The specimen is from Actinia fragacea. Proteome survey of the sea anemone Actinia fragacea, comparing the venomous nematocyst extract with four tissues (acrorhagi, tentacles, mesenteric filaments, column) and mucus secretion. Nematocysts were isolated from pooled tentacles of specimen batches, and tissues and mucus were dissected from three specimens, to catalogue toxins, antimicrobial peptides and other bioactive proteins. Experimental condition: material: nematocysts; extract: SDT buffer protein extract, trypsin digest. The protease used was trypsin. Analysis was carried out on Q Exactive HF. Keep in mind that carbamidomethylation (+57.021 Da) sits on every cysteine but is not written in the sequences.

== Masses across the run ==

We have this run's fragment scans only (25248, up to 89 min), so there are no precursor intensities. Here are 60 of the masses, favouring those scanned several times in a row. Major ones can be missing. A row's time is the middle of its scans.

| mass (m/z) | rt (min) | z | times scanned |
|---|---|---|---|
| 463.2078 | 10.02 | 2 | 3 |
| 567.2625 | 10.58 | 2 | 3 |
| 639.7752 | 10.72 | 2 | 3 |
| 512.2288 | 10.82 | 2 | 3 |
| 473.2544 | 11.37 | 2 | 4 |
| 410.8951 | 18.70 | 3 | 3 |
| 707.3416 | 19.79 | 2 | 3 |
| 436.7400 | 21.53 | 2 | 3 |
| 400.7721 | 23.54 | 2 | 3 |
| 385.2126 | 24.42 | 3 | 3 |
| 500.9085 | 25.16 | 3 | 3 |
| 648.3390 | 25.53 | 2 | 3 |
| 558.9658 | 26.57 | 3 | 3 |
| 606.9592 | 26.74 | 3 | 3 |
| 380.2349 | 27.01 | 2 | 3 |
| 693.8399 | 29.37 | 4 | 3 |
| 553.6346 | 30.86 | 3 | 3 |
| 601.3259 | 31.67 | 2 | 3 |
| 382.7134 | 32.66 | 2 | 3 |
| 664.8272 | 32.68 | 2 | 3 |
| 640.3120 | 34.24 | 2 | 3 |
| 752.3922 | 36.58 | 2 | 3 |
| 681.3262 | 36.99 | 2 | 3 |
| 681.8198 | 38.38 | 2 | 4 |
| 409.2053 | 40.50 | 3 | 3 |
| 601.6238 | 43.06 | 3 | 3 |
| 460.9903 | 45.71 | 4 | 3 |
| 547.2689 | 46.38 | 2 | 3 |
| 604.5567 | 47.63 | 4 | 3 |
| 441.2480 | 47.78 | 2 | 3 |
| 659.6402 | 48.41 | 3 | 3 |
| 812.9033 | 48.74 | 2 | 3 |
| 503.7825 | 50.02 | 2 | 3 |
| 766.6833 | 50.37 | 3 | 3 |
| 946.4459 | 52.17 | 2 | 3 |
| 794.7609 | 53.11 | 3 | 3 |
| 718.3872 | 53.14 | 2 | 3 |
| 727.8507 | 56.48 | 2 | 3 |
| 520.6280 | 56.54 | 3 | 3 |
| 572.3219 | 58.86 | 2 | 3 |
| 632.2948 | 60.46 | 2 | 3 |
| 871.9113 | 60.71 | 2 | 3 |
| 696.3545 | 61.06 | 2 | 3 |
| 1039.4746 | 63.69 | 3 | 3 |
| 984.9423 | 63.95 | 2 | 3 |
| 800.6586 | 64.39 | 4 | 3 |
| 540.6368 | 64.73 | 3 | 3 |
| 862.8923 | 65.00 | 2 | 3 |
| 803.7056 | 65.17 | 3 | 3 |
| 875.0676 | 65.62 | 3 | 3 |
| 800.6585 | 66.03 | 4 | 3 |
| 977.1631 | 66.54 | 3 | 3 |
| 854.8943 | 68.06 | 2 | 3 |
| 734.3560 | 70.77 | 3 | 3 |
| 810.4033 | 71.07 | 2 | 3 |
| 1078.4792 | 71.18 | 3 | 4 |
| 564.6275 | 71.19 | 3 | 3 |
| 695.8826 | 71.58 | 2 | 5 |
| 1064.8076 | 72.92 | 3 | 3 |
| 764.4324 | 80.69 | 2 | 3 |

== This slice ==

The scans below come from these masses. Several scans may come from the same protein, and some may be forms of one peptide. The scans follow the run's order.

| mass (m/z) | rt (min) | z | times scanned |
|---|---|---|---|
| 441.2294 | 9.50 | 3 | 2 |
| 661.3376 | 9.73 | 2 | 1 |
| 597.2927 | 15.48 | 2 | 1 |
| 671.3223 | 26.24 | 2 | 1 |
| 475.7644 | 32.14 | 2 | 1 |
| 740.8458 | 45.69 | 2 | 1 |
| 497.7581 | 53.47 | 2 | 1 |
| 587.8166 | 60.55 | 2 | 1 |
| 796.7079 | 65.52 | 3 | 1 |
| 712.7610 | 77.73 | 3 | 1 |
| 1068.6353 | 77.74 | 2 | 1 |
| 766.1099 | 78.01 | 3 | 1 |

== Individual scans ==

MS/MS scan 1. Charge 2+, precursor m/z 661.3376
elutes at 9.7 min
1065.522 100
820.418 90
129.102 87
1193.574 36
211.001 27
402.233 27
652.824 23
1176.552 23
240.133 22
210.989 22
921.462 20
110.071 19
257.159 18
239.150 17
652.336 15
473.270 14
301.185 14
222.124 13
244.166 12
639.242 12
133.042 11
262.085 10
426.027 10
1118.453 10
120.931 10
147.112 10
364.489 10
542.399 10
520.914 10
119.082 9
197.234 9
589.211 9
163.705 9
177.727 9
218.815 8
Ion assignments:
m/z 129.10: y1-H2O
m/z 147.11: y1
m/z 239.15: b2-H2O
m/z 240.13: b2-NH3
m/z 244.17: y2
m/z 257.16: b2
m/z 301.19: y3
m/z 402.23: y4
m/z 473.27: y5
m/z 652.34: precursor-H2O^2
m/z 652.82: precursor-NH3^2
m/z 820.42: y8
m/z 921.46: y9
m/z 1065.52: y11
m/z 1176.55: y12-NH3
m/z 1193.57: y12
Sequences that fit: {"KQGSTPSYATGPK": "90%"}

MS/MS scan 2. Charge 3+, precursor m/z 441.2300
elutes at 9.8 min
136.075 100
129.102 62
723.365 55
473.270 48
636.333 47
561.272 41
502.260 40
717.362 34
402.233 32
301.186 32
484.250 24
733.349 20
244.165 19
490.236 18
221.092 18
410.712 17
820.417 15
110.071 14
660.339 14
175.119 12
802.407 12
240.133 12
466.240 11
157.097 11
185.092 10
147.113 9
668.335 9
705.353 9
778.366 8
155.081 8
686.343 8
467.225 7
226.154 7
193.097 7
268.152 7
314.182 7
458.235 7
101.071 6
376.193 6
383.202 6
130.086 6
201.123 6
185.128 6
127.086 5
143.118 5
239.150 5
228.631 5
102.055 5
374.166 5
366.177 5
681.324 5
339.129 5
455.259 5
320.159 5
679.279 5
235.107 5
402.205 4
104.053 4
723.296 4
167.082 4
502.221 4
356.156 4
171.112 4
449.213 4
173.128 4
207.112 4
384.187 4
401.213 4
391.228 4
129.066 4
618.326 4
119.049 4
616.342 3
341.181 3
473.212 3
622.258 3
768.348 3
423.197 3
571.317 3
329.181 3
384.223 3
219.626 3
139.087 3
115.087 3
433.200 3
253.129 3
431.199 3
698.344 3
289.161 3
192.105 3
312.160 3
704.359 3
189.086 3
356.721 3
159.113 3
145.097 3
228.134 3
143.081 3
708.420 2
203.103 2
Same neutral mass as scan 1, at another charge and at about the same time. The peaks in common include that scan's y1, y2, y3, y4, y5 and y8.
Ion assignments:
m/z 101.07: immonium Q
m/z 127.09: internal-GP-CO
m/z 129.10: y1-H2O
m/z 130.09: y1-NH3
m/z 136.08: immonium Y
m/z 147.11: y1
m/z 155.08: internal-GP
m/z 157.10: internal-PS-CO
m/z 167.08: internal-PS-H2O
m/z 185.09: internal-PS
m/z 189.09: internal-ST
m/z 192.11: b4-H2O^2
m/z 207.11: internal-YA-CO
m/z 226.15: y2-H2O
m/z 228.13: y5-H2O^2
m/z 235.11: internal-YA
m/z 239.15: b2-H2O
m/z 240.13: b2-NH3
m/z 244.17: y2
m/z 301.19: y3
m/z 314.18: b3
m/z 374.17: internal-QGST
m/z 383.20: b4-H2O
m/z 384.19: b4-NH3
m/z 384.22: y4-H2O
m/z 401.21: b4
m/z 402.23: y4
m/z 410.71: y8^2
m/z 455.26: y5-H2O
m/z 473.27: y5
m/z 484.25: b5-H2O
m/z 502.26: b5
m/z 618.33: y6-H2O
m/z 636.33: y6
m/z 668.34: b7-H2O
m/z 686.34: b7
m/z 705.35: y7-H2O
m/z 723.37: y7
m/z 802.41: y8-H2O
m/z 820.42: y8
Sequences that fit: {"KQGSTPSYATGPK": "99%"}

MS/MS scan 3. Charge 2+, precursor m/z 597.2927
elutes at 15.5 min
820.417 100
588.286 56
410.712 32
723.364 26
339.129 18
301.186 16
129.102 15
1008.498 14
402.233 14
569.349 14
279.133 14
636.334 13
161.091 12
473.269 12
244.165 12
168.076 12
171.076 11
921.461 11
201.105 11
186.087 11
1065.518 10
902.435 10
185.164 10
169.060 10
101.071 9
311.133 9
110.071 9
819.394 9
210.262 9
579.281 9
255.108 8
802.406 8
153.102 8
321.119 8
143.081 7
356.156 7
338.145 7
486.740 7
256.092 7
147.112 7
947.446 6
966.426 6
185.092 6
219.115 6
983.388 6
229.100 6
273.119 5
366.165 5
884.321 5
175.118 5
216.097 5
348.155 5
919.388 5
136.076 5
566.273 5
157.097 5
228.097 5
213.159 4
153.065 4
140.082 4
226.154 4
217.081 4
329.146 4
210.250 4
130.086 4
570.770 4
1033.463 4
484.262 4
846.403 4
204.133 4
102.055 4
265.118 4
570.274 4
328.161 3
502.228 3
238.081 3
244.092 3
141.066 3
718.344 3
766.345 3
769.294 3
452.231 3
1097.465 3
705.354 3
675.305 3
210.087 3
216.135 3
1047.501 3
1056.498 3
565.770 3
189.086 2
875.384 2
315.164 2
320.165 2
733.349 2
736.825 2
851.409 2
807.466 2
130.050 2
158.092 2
Relative to scan 1, this peptide measures about 128.09 Da lighter. Recurring here: that scan's y1, y2, y3, y4, y5, y8, y9 and y11.
Ion assignments:
m/z 101.07: a1
m/z 129.10: y1-H2O
m/z 130.09: y1-NH3
m/z 136.08: immonium Y
m/z 147.11: y1
m/z 157.10: internal-PS-CO
m/z 158.09: a2
m/z 161.09: internal-ST-CO
m/z 168.08: b2-H2O
m/z 169.06: b2-NH3
m/z 171.08: internal-ST-H2O
m/z 185.09: internal-PS
m/z 186.09: b2
m/z 189.09: internal-ST
m/z 226.15: y2-H2O
m/z 244.17: y2
m/z 255.11: b3-H2O
m/z 256.09: b3-NH3
m/z 273.12: b3
m/z 301.19: y3
m/z 348.16: internal-PSY
m/z 356.16: b4-H2O
m/z 402.23: y4
m/z 410.71: y8^2
m/z 452.23: y9-H2O^2
m/z 473.27: y5
m/z 588.29: precursor-H2O^2
m/z 636.33: y6
m/z 705.35: y7-H2O
m/z 723.36: y7
m/z 802.41: y8-H2O
m/z 820.42: y8
m/z 875.38: b9-H2O
m/z 921.46: y9
m/z 1008.50: y10
m/z 1047.50: y11-H2O
m/z 1065.52: y11
Sequences that fit: {"QGSTPSYATGPK": "99%"}

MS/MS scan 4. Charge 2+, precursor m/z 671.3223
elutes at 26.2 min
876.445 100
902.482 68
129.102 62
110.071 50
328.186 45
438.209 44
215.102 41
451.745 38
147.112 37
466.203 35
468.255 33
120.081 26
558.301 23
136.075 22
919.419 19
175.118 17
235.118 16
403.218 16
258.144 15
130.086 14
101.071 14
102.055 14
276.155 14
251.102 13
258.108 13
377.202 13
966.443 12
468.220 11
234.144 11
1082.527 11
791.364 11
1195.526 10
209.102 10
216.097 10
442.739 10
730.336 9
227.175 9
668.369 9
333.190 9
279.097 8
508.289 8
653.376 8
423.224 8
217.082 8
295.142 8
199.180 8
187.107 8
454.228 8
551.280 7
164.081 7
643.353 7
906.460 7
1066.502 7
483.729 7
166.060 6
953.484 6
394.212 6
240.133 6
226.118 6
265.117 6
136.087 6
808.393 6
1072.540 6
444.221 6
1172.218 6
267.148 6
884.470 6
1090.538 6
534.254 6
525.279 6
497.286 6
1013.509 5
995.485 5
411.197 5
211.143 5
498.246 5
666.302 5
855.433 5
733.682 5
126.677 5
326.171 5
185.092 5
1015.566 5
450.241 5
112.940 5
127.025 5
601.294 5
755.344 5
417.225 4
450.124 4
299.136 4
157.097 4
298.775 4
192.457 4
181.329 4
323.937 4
Ion assignments:
m/z 101.07: a2
m/z 102.06: immonium E
m/z 110.07: immonium H
m/z 120.08: immonium F
m/z 129.10: y1-H2O
m/z 130.09: y1-NH3
m/z 147.11: y1
m/z 258.11: b3
m/z 258.14: y2-H2O
m/z 276.16: y2
m/z 326.17: internal-PLD
m/z 423.22: y3
m/z 438.21: a5
m/z 454.23: internal-PLDQ
m/z 466.20: b5
m/z 498.25: y8-H2O^2
m/z 534.25: y4-NH3
m/z 551.28: y4
m/z 601.29: internal-PLDQF
m/z 666.30: y5
m/z 730.34: internal-PLDQFE
m/z 791.36: b8
m/z 876.45: y7
m/z 919.42: b9
m/z 995.49: y8-H2O
m/z 1013.51: y8
m/z 1066.50: b10
m/z 1195.53: b11
Sequences that fit: {"AGEAHPLDQFEK": "99%"}

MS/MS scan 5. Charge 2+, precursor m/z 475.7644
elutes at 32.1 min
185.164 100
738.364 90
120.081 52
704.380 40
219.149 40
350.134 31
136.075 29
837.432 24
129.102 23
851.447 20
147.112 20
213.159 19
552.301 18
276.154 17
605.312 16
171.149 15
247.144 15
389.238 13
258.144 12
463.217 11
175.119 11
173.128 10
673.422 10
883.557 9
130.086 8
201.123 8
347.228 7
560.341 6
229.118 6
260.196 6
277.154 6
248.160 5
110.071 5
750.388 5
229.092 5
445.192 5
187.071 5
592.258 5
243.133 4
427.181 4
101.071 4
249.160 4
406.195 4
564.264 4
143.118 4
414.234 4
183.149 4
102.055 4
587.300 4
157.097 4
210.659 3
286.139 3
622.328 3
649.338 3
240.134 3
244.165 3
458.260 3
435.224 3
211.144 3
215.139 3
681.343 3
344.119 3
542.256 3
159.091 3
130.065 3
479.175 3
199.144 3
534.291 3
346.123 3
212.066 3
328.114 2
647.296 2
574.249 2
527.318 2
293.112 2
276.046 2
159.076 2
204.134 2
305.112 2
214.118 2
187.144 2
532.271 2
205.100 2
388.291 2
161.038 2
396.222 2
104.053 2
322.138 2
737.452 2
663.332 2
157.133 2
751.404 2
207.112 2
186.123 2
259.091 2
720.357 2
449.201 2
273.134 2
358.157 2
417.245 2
Ion assignments:
m/z 102.06: immonium E
m/z 129.10: y1-H2O
m/z 130.09: y1-NH3
m/z 136.08: immonium Y
m/z 147.11: y1
m/z 157.10: internal-VG
m/z 159.08: internal-GE-CO
m/z 185.16: a2
m/z 187.07: internal-GE
m/z 213.16: b2
m/z 215.14: internal-LE-CO
m/z 243.13: internal-LE
m/z 249.16: internal-YL-CO
m/z 258.14: y2-H2O
m/z 276.15: y2
m/z 277.15: internal-YL
m/z 286.14: internal-VGE
m/z 293.11: internal-EY
m/z 350.13: internal-GEY
m/z 389.24: y3
m/z 406.20: internal-EYL
m/z 449.20: internal-VGEY
m/z 463.22: internal-GEYL
m/z 534.29: y4-H2O
m/z 552.30: y4
m/z 663.33: y5-H2O
m/z 681.34: y5
m/z 720.36: y6-H2O
m/z 738.36: y6
m/z 837.43: y7
Sequences that fit: {"LVGEYLEK": "99%"}
Probably mixed in: VVNNDPIIGDKLK/3 at m/z 475.61, with b2 199.14, y2 260.20, y3 388.29, b5 542.26, y5 560.34, y6 673.42, y8 883.56

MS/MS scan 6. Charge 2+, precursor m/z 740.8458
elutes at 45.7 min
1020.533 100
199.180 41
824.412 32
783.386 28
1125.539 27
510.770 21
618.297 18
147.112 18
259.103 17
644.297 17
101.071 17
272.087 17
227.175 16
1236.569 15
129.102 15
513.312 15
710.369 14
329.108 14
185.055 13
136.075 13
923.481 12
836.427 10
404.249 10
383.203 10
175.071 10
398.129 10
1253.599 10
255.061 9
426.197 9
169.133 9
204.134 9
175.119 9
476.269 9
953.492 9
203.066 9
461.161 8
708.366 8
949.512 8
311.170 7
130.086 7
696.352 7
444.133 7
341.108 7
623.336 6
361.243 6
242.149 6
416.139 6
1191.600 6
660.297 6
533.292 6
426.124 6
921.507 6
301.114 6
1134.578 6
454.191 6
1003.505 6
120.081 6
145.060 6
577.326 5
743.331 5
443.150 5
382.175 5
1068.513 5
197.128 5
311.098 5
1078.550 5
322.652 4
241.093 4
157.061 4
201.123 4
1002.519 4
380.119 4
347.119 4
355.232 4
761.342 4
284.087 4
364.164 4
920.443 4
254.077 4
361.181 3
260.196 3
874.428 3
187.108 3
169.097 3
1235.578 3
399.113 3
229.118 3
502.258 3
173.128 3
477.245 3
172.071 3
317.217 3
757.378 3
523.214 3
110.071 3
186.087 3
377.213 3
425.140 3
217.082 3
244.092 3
Ion assignments:
m/z 120.08: immonium F
m/z 129.10: y1-H2O
m/z 130.09: y1-NH3
m/z 147.11: y1
m/z 175.07: a2
m/z 185.06: b2-H2O
m/z 203.07: b2
m/z 241.09: internal-SGN-H2O
m/z 259.10: internal-SGN
m/z 260.20: y2
m/z 272.09: b3-H2O
m/z 311.17: internal-NPV
m/z 329.11: b4-H2O
m/z 347.12: b4
m/z 361.24: y3
m/z 443.15: b5-H2O
m/z 444.13: b5-NH3
m/z 461.16: b5
m/z 476.27: y4
m/z 502.26: y9-NH3^2
m/z 510.77: y9^2
m/z 623.34: y5
m/z 660.30: internal-PVNSFD
m/z 710.37: y6
m/z 824.41: y7
m/z 923.48: y8
m/z 1002.52: y9-H2O
m/z 1003.51: y9-NH3
m/z 1020.53: y9
m/z 1134.58: y10
m/z 1191.60: y11
Sequences that fit: {"DSSGNPVNSFDTIK": "99%"}
Probably mixed in: KTIKPDSVVEEKPGVYAVTYLPADEGR/4 at m/z 741.15, with y1 175.12, y3 361.18, y6 644.30, y7 757.38, y8 920.44

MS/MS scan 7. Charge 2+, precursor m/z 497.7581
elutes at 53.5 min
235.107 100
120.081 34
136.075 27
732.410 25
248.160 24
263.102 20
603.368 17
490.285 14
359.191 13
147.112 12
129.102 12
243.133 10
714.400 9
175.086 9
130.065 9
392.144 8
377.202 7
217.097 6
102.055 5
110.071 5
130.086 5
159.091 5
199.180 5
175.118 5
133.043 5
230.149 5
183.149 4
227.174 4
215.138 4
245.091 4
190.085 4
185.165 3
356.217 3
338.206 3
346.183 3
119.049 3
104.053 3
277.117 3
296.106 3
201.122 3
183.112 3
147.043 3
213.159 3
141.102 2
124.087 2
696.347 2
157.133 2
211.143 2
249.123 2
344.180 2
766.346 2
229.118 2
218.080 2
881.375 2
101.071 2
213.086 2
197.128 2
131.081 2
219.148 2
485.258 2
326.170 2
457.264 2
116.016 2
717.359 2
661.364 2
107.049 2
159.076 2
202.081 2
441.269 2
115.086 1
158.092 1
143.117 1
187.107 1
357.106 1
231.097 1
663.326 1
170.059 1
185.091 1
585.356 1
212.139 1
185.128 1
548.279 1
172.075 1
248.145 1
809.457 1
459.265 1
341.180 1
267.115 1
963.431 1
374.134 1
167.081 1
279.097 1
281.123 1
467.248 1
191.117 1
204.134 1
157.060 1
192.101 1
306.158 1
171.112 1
Ion assignments:
m/z 102.06: immonium E
m/z 120.08: immonium F
m/z 129.10: y1-H2O
m/z 130.09: y1-NH3
m/z 147.11: y1
m/z 199.18: internal-LL-CO
m/z 213.09: internal-ET-H2O
m/z 215.14: internal-EL-CO
m/z 227.17: internal-LL
m/z 230.15: y2-H2O
m/z 231.10: internal-ET
m/z 235.11: a2
m/z 243.13: internal-EL
m/z 245.09: b2-H2O
m/z 248.16: y2
m/z 249.12: internal-FE-CO
m/z 263.10: b2
m/z 277.12: internal-FE
m/z 326.17: internal-LET-H2O
m/z 338.21: internal-ELL-H2O
m/z 344.18: internal-LET
m/z 356.22: internal-ELL
m/z 359.19: y3-H2O
m/z 374.13: b3-H2O
m/z 377.20: y3
m/z 392.14: b3
m/z 457.26: internal-LLET
m/z 485.26: internal-ELLE
m/z 490.29: y4
m/z 585.36: y5-H2O
m/z 603.37: y5
m/z 714.40: y6-H2O
m/z 732.41: y6
Sequences that fit: {"DFELLETK": "99%"}

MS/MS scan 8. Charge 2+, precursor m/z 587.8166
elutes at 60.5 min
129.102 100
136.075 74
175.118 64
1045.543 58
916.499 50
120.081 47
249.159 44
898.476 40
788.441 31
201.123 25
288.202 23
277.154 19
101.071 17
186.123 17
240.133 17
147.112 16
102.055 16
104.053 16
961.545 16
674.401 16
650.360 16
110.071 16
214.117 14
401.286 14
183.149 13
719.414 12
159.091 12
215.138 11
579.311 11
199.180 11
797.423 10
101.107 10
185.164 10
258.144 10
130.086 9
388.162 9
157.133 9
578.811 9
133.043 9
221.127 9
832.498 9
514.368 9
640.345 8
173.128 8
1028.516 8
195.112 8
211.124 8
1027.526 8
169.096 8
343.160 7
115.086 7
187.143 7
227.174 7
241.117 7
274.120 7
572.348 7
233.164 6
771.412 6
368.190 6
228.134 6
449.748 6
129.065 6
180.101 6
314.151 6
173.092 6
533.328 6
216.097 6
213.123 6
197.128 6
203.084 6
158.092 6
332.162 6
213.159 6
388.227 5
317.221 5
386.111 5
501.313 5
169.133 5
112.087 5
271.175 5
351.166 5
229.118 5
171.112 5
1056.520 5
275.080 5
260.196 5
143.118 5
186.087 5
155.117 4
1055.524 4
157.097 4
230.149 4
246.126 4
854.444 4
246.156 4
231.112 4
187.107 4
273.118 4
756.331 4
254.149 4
Ion assignments: -
Sequences that fit: not identified

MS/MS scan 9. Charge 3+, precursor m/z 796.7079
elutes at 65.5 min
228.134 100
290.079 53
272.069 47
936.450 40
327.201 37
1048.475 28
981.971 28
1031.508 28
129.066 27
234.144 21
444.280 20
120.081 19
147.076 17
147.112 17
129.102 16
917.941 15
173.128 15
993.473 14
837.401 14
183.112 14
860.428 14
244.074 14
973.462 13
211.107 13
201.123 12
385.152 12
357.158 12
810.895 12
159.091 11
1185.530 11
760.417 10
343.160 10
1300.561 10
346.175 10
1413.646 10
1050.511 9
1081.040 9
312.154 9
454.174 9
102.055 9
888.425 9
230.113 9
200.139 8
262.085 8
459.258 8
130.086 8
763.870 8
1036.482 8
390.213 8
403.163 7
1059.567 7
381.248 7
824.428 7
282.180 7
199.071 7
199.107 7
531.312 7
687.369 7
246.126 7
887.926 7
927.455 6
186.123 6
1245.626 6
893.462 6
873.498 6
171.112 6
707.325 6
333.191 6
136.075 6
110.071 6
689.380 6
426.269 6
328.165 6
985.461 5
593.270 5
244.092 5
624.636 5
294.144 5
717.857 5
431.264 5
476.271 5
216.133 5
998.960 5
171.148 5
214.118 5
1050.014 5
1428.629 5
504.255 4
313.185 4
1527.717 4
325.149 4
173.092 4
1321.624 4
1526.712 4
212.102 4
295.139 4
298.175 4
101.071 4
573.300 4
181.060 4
Ion assignments:
m/z 102.06: a1
m/z 110.07: immonium H
m/z 120.08: immonium F
m/z 129.10: y1-H2O
m/z 130.09: y1-NH3
m/z 147.11: y1
m/z 216.13: y2-H2O
m/z 234.14: y2
m/z 262.09: a2
m/z 272.07: b2-H2O
m/z 290.08: b2
m/z 298.18: internal-SPL
m/z 328.17: internal-PTF-H2O
m/z 346.18: internal-PTF
m/z 385.15: b3-H2O
m/z 403.16: b3
m/z 426.27: y4-H2O
m/z 444.28: y4
m/z 459.26: internal-PTFI
m/z 531.31: y5
m/z 593.27: y10^2
m/z 687.37: internal-PTFIID
m/z 707.33: y12^2
m/z 763.87: y13^2
m/z 837.40: y14^2
m/z 887.93: y15^2
m/z 888.43: y15^2 M+1
m/z 927.46: y16-H2O^2
m/z 936.45: y16^2
m/z 993.47: y17^2
m/z 1048.48: y9
m/z 1050.01: y18^2
m/z 1050.51: y18^2 M+1
m/z 1185.53: y10
m/z 1300.56: y11
m/z 1413.65: y12
Sequences that fit: {"ECINPTFIIDHPECMSPLSK": "99%"}

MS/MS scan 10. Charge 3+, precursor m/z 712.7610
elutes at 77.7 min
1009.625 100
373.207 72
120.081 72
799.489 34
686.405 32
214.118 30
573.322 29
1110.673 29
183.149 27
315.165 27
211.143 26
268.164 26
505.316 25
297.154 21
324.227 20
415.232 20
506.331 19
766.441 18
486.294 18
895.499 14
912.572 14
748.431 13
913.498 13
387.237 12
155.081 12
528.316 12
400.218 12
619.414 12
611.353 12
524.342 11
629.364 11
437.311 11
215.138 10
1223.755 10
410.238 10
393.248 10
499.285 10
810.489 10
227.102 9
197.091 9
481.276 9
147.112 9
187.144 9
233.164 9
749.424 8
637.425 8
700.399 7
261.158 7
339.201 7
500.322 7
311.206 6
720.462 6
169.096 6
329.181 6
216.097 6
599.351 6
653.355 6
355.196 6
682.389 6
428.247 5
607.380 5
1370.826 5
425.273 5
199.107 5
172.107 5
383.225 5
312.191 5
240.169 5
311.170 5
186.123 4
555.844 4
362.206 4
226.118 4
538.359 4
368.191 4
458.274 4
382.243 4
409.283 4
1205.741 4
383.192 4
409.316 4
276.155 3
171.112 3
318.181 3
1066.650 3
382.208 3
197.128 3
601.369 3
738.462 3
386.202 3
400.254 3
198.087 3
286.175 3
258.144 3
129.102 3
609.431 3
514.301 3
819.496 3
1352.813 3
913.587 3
Ion assignments:
m/z 120.08: immonium F
m/z 129.10: y1-H2O
m/z 147.11: y1
m/z 155.08: internal-PG
m/z 169.10: internal-AP
m/z 171.11: internal-GL
m/z 183.15: internal-PL-CO
m/z 186.12: a2
m/z 187.14: internal-TI-CO
m/z 197.09: b2-NH3
m/z 197.13: internal-TI-H2O
m/z 198.09: internal-NT-H2O
m/z 199.11: internal-TP
m/z 211.14: internal-PL
m/z 214.12: b2
m/z 215.14: internal-TI
m/z 216.10: internal-NT
m/z 226.12: internal-APG
m/z 227.10: internal-PE
m/z 233.16: internal-LF-CO
m/z 258.14: y2-H2O
m/z 261.16: internal-LF
m/z 268.16: internal-PGL
m/z 276.16: y2
m/z 286.18: internal-TIA
m/z 297.15: b3-H2O
m/z 311.17: internal-NTI-H2O
m/z 312.19: internal-LTP
m/z 315.17: b3
m/z 318.18: internal-GLF
m/z 324.23: internal-PLL
m/z 329.18: internal-NTI
m/z 339.20: internal-IAPG
m/z 355.20: y3-H2O
m/z 362.21: internal-FLT
m/z 373.21: y3
m/z 383.23: internal-TIAP
m/z 400.22: internal-NTIA
m/z 400.25: a4
m/z 410.24: b4-H2O
m/z 415.23: internal-PGLF
m/z 425.27: internal-LTPL
m/z 428.25: b4
m/z 437.31: internal-PLLL
m/z 481.28: b5-H2O
m/z 486.29: y4
m/z 499.29: b5
m/z 505.32: y9^2
m/z 524.34: internal-PLLLS
m/z 528.32: internal-PGLFL
m/z 555.84: y10^2
m/z 573.32: y5
m/z 629.36: internal-PGLFLT
m/z 637.43: internal-PLLLSL
m/z 653.36: b7
m/z 686.41: y6
m/z 748.43: b8-H2O
m/z 749.42: b8-NH3
m/z 766.44: b8
m/z 799.49: y7
m/z 810.49: y15-H2O^2
m/z 819.50: y15^2
m/z 895.50: b9-H2O
m/z 912.57: y8
m/z 1009.63: y9
m/z 1110.67: y10
m/z 1205.74: y11-H2O
m/z 1223.76: y11
m/z 1352.81: y12-H2O
m/z 1370.83: y12
Sequences that fit: {"VNTIAPGLFLTPLLLSLPEK": "99%"}

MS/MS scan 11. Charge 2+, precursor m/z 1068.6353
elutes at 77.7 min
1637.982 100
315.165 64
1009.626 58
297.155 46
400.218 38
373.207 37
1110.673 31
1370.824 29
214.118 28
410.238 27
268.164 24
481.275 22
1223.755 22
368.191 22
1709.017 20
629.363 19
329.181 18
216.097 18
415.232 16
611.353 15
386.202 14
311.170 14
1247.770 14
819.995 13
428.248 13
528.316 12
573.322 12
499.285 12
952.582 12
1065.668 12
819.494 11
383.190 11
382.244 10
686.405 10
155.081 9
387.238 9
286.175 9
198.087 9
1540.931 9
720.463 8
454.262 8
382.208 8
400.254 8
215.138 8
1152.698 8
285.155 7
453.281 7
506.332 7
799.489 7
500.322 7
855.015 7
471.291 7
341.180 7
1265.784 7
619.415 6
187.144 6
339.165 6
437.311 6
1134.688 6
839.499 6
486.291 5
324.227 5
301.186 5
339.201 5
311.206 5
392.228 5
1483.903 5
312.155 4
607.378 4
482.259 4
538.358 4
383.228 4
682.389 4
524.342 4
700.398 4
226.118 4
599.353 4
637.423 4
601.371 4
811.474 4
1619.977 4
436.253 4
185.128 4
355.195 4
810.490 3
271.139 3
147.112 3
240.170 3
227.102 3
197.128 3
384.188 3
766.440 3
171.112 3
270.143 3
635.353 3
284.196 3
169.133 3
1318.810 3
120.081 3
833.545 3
Same neutral mass as scan 10, in a different charge state and at about the same time. The peaks in common include scan 10's y5, y6, y7, y9, y10, y11, y12 and y15^2.
Ion assignments:
m/z 120.08: immonium F
m/z 147.11: y1
m/z 155.08: internal-PG
m/z 171.11: internal-GL
m/z 185.13: internal-IA
m/z 187.14: internal-TI-CO
m/z 197.13: internal-TI-H2O
m/z 198.09: internal-NT-H2O
m/z 214.12: b2
m/z 215.14: internal-TI
m/z 216.10: internal-NT
m/z 226.12: internal-APG
m/z 227.10: internal-PE
m/z 268.16: internal-PGL
m/z 286.18: internal-TIA
m/z 297.16: b3-H2O
m/z 311.17: internal-NTI-H2O
m/z 315.17: b3
m/z 324.23: internal-PLL
m/z 329.18: internal-NTI
m/z 339.20: internal-IAPG
m/z 355.20: y3-H2O
m/z 373.21: y3
m/z 383.23: internal-TIAP
m/z 400.22: internal-NTIA
m/z 400.25: a4
m/z 410.24: b4-H2O
m/z 415.23: internal-PGLF
m/z 428.25: b4
m/z 437.31: internal-PLLL
m/z 471.29: a5
m/z 481.28: b5-H2O
m/z 482.26: b5-NH3
m/z 486.29: y4
m/z 499.29: b5
m/z 524.34: internal-PLLLS
m/z 528.32: internal-PGLFL
m/z 573.32: y5
m/z 629.36: internal-PGLFLT
m/z 635.35: b7-H2O
m/z 637.42: internal-PLLLSL
m/z 686.41: y6
m/z 766.44: b8
m/z 799.49: y7
m/z 810.49: y15-H2O^2
m/z 819.49: y15^2
m/z 820.00: y15^2 M+1
m/z 855.02: y16^2
m/z 1009.63: y9
m/z 1110.67: y10
m/z 1223.76: y11
m/z 1370.82: y12
m/z 1483.90: y13
m/z 1540.93: y14
m/z 1619.98: y15-H2O
m/z 1637.98: y15
m/z 1709.02: y16
Sequences that fit: {"VNTIAPGLFLTPLLLSLPEK": "99%"}

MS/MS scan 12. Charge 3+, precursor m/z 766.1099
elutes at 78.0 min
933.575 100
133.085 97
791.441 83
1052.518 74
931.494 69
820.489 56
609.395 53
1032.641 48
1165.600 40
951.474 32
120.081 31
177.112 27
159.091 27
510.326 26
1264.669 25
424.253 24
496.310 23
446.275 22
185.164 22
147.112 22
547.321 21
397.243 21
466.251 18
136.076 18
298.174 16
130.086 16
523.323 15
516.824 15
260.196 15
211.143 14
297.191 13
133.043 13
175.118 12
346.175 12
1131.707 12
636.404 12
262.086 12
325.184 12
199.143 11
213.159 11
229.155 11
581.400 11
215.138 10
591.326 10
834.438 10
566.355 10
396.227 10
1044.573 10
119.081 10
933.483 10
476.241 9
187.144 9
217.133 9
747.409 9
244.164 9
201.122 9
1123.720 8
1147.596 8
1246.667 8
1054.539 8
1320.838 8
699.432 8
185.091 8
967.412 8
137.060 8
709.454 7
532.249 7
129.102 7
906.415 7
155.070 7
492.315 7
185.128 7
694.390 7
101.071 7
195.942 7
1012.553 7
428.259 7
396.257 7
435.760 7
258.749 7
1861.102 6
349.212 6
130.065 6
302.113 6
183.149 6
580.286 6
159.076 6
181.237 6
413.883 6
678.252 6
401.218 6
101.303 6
Ion assignments:
m/z 120.08: immonium F
m/z 129.10: y1-H2O
m/z 130.09: y1-NH3
m/z 133.04: immonium C(cam)
m/z 147.11: y1
m/z 159.09: immonium W
m/z 183.15: a2
m/z 185.09: internal-PS
m/z 185.16: internal-LV-CO
m/z 187.14: internal-LT-CO
m/z 199.14: internal-VV
m/z 201.12: internal-SL
m/z 211.14: b2
m/z 213.16: internal-LV
m/z 215.14: internal-LT
m/z 260.20: y2
m/z 262.09: internal-TC
m/z 298.17: b3
m/z 325.18: internal-PGGI
m/z 346.18: internal-PFT
m/z 396.23: y6^2
m/z 397.24: internal-PSLV
m/z 401.22: internal-TWL
m/z 424.25: internal-PGGIV
m/z 446.28: y3
m/z 476.24: y7^2
m/z 492.32: b5-H2O
m/z 496.31: internal-PSLVV
m/z 510.33: b5
m/z 523.32: internal-PGGIVV
m/z 532.25: internal-PFTW
m/z 547.32: y4
m/z 581.40: a6
m/z 609.40: b6
m/z 694.39: y5
m/z 791.44: y6
m/z 820.49: b9
m/z 933.58: b10
m/z 951.47: y7
m/z 1032.64: b11
m/z 1052.52: y8
m/z 1131.71: b12
m/z 1147.60: y9-H2O
m/z 1165.60: y9
m/z 1246.67: y10-H2O
m/z 1264.67: y10
Sequences that fit: {"LPSLVVPGGIVVLTCPFTWLK": "98%"}

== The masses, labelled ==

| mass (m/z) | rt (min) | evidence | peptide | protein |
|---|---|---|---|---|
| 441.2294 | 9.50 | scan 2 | KQGSTPSYATGPK | Metalloendopeptidase (A0A6P8H7W8) |
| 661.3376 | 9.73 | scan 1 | KQGSTPSYATGPK | Metalloendopeptidase (A0A6P8H7W8) |
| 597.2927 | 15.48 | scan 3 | QGSTPSYATGPK | Metalloendopeptidase (A0A6P8H7W8) |
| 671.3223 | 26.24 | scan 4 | AGEAHPLDQFEK | 3-hydroxyacyl-CoA dehydrogenase type-2 (A0A6P8ISE0) |
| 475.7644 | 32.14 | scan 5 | LVGEYLEK | Lysine--tRNA ligase (A0A6P8GY45) |
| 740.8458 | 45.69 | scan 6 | DSSGNPVNSFDTIK | Uncharacterized protein LOC116292216 (A0A6P8HG05) |
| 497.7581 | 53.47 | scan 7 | DFELLETK | Uncharacterized protein LOC116292216 (A0A6P8HG05) |
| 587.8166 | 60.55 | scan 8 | not assigned | - |
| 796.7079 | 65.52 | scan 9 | ECINPTFIIDHPECMSPLSK | Lysine--tRNA ligase (A0A6P8GY45) |
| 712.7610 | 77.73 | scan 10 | VNTIAPGLFLTPLLLSLPEK | 3-hydroxyacyl-CoA dehydrogenase type-2 (A0A6P8ISE0) |
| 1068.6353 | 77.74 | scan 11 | VNTIAPGLFLTPLLLSLPEK | 3-hydroxyacyl-CoA dehydrogenase type-2 (A0A6P8ISE0) |
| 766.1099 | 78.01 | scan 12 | LPSLVVPGGIVVLTCPFTWLK | Uncharacterized protein LOC116292216 (A0A6P8HG05) |

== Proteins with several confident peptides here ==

- Scans 1, 2 and 3: 2 peptides of Metalloendopeptidase (LOC116288656, A0A6P8H7W8, Actinia tenebrosa). These scans cover residues 639-651 of its 988 residues.
- Scans 4, 10 and 11: 2 peptides of 3-hydroxyacyl-CoA dehydrogenase type-2 (LOC116304314, A0A6P8ISE0, Actinia tenebrosa). These scans cover residues 100-111 and 188-207 of its 256 residues.
- Scans 5 and 9: 2 peptides of Lysine--tRNA ligase (LOC116286735, A0A6P8GY45, Actinia tenebrosa). These scans cover residues 474-501 of its 502 residues.
- Scans 6, 7 and 12: 3 peptides of Uncharacterized protein LOC116292216 (LOC116292216, A0A6P8HG05, Actinia tenebrosa). These scans cover residues 197-217, 231-244 and 250-257 of its 286 residues.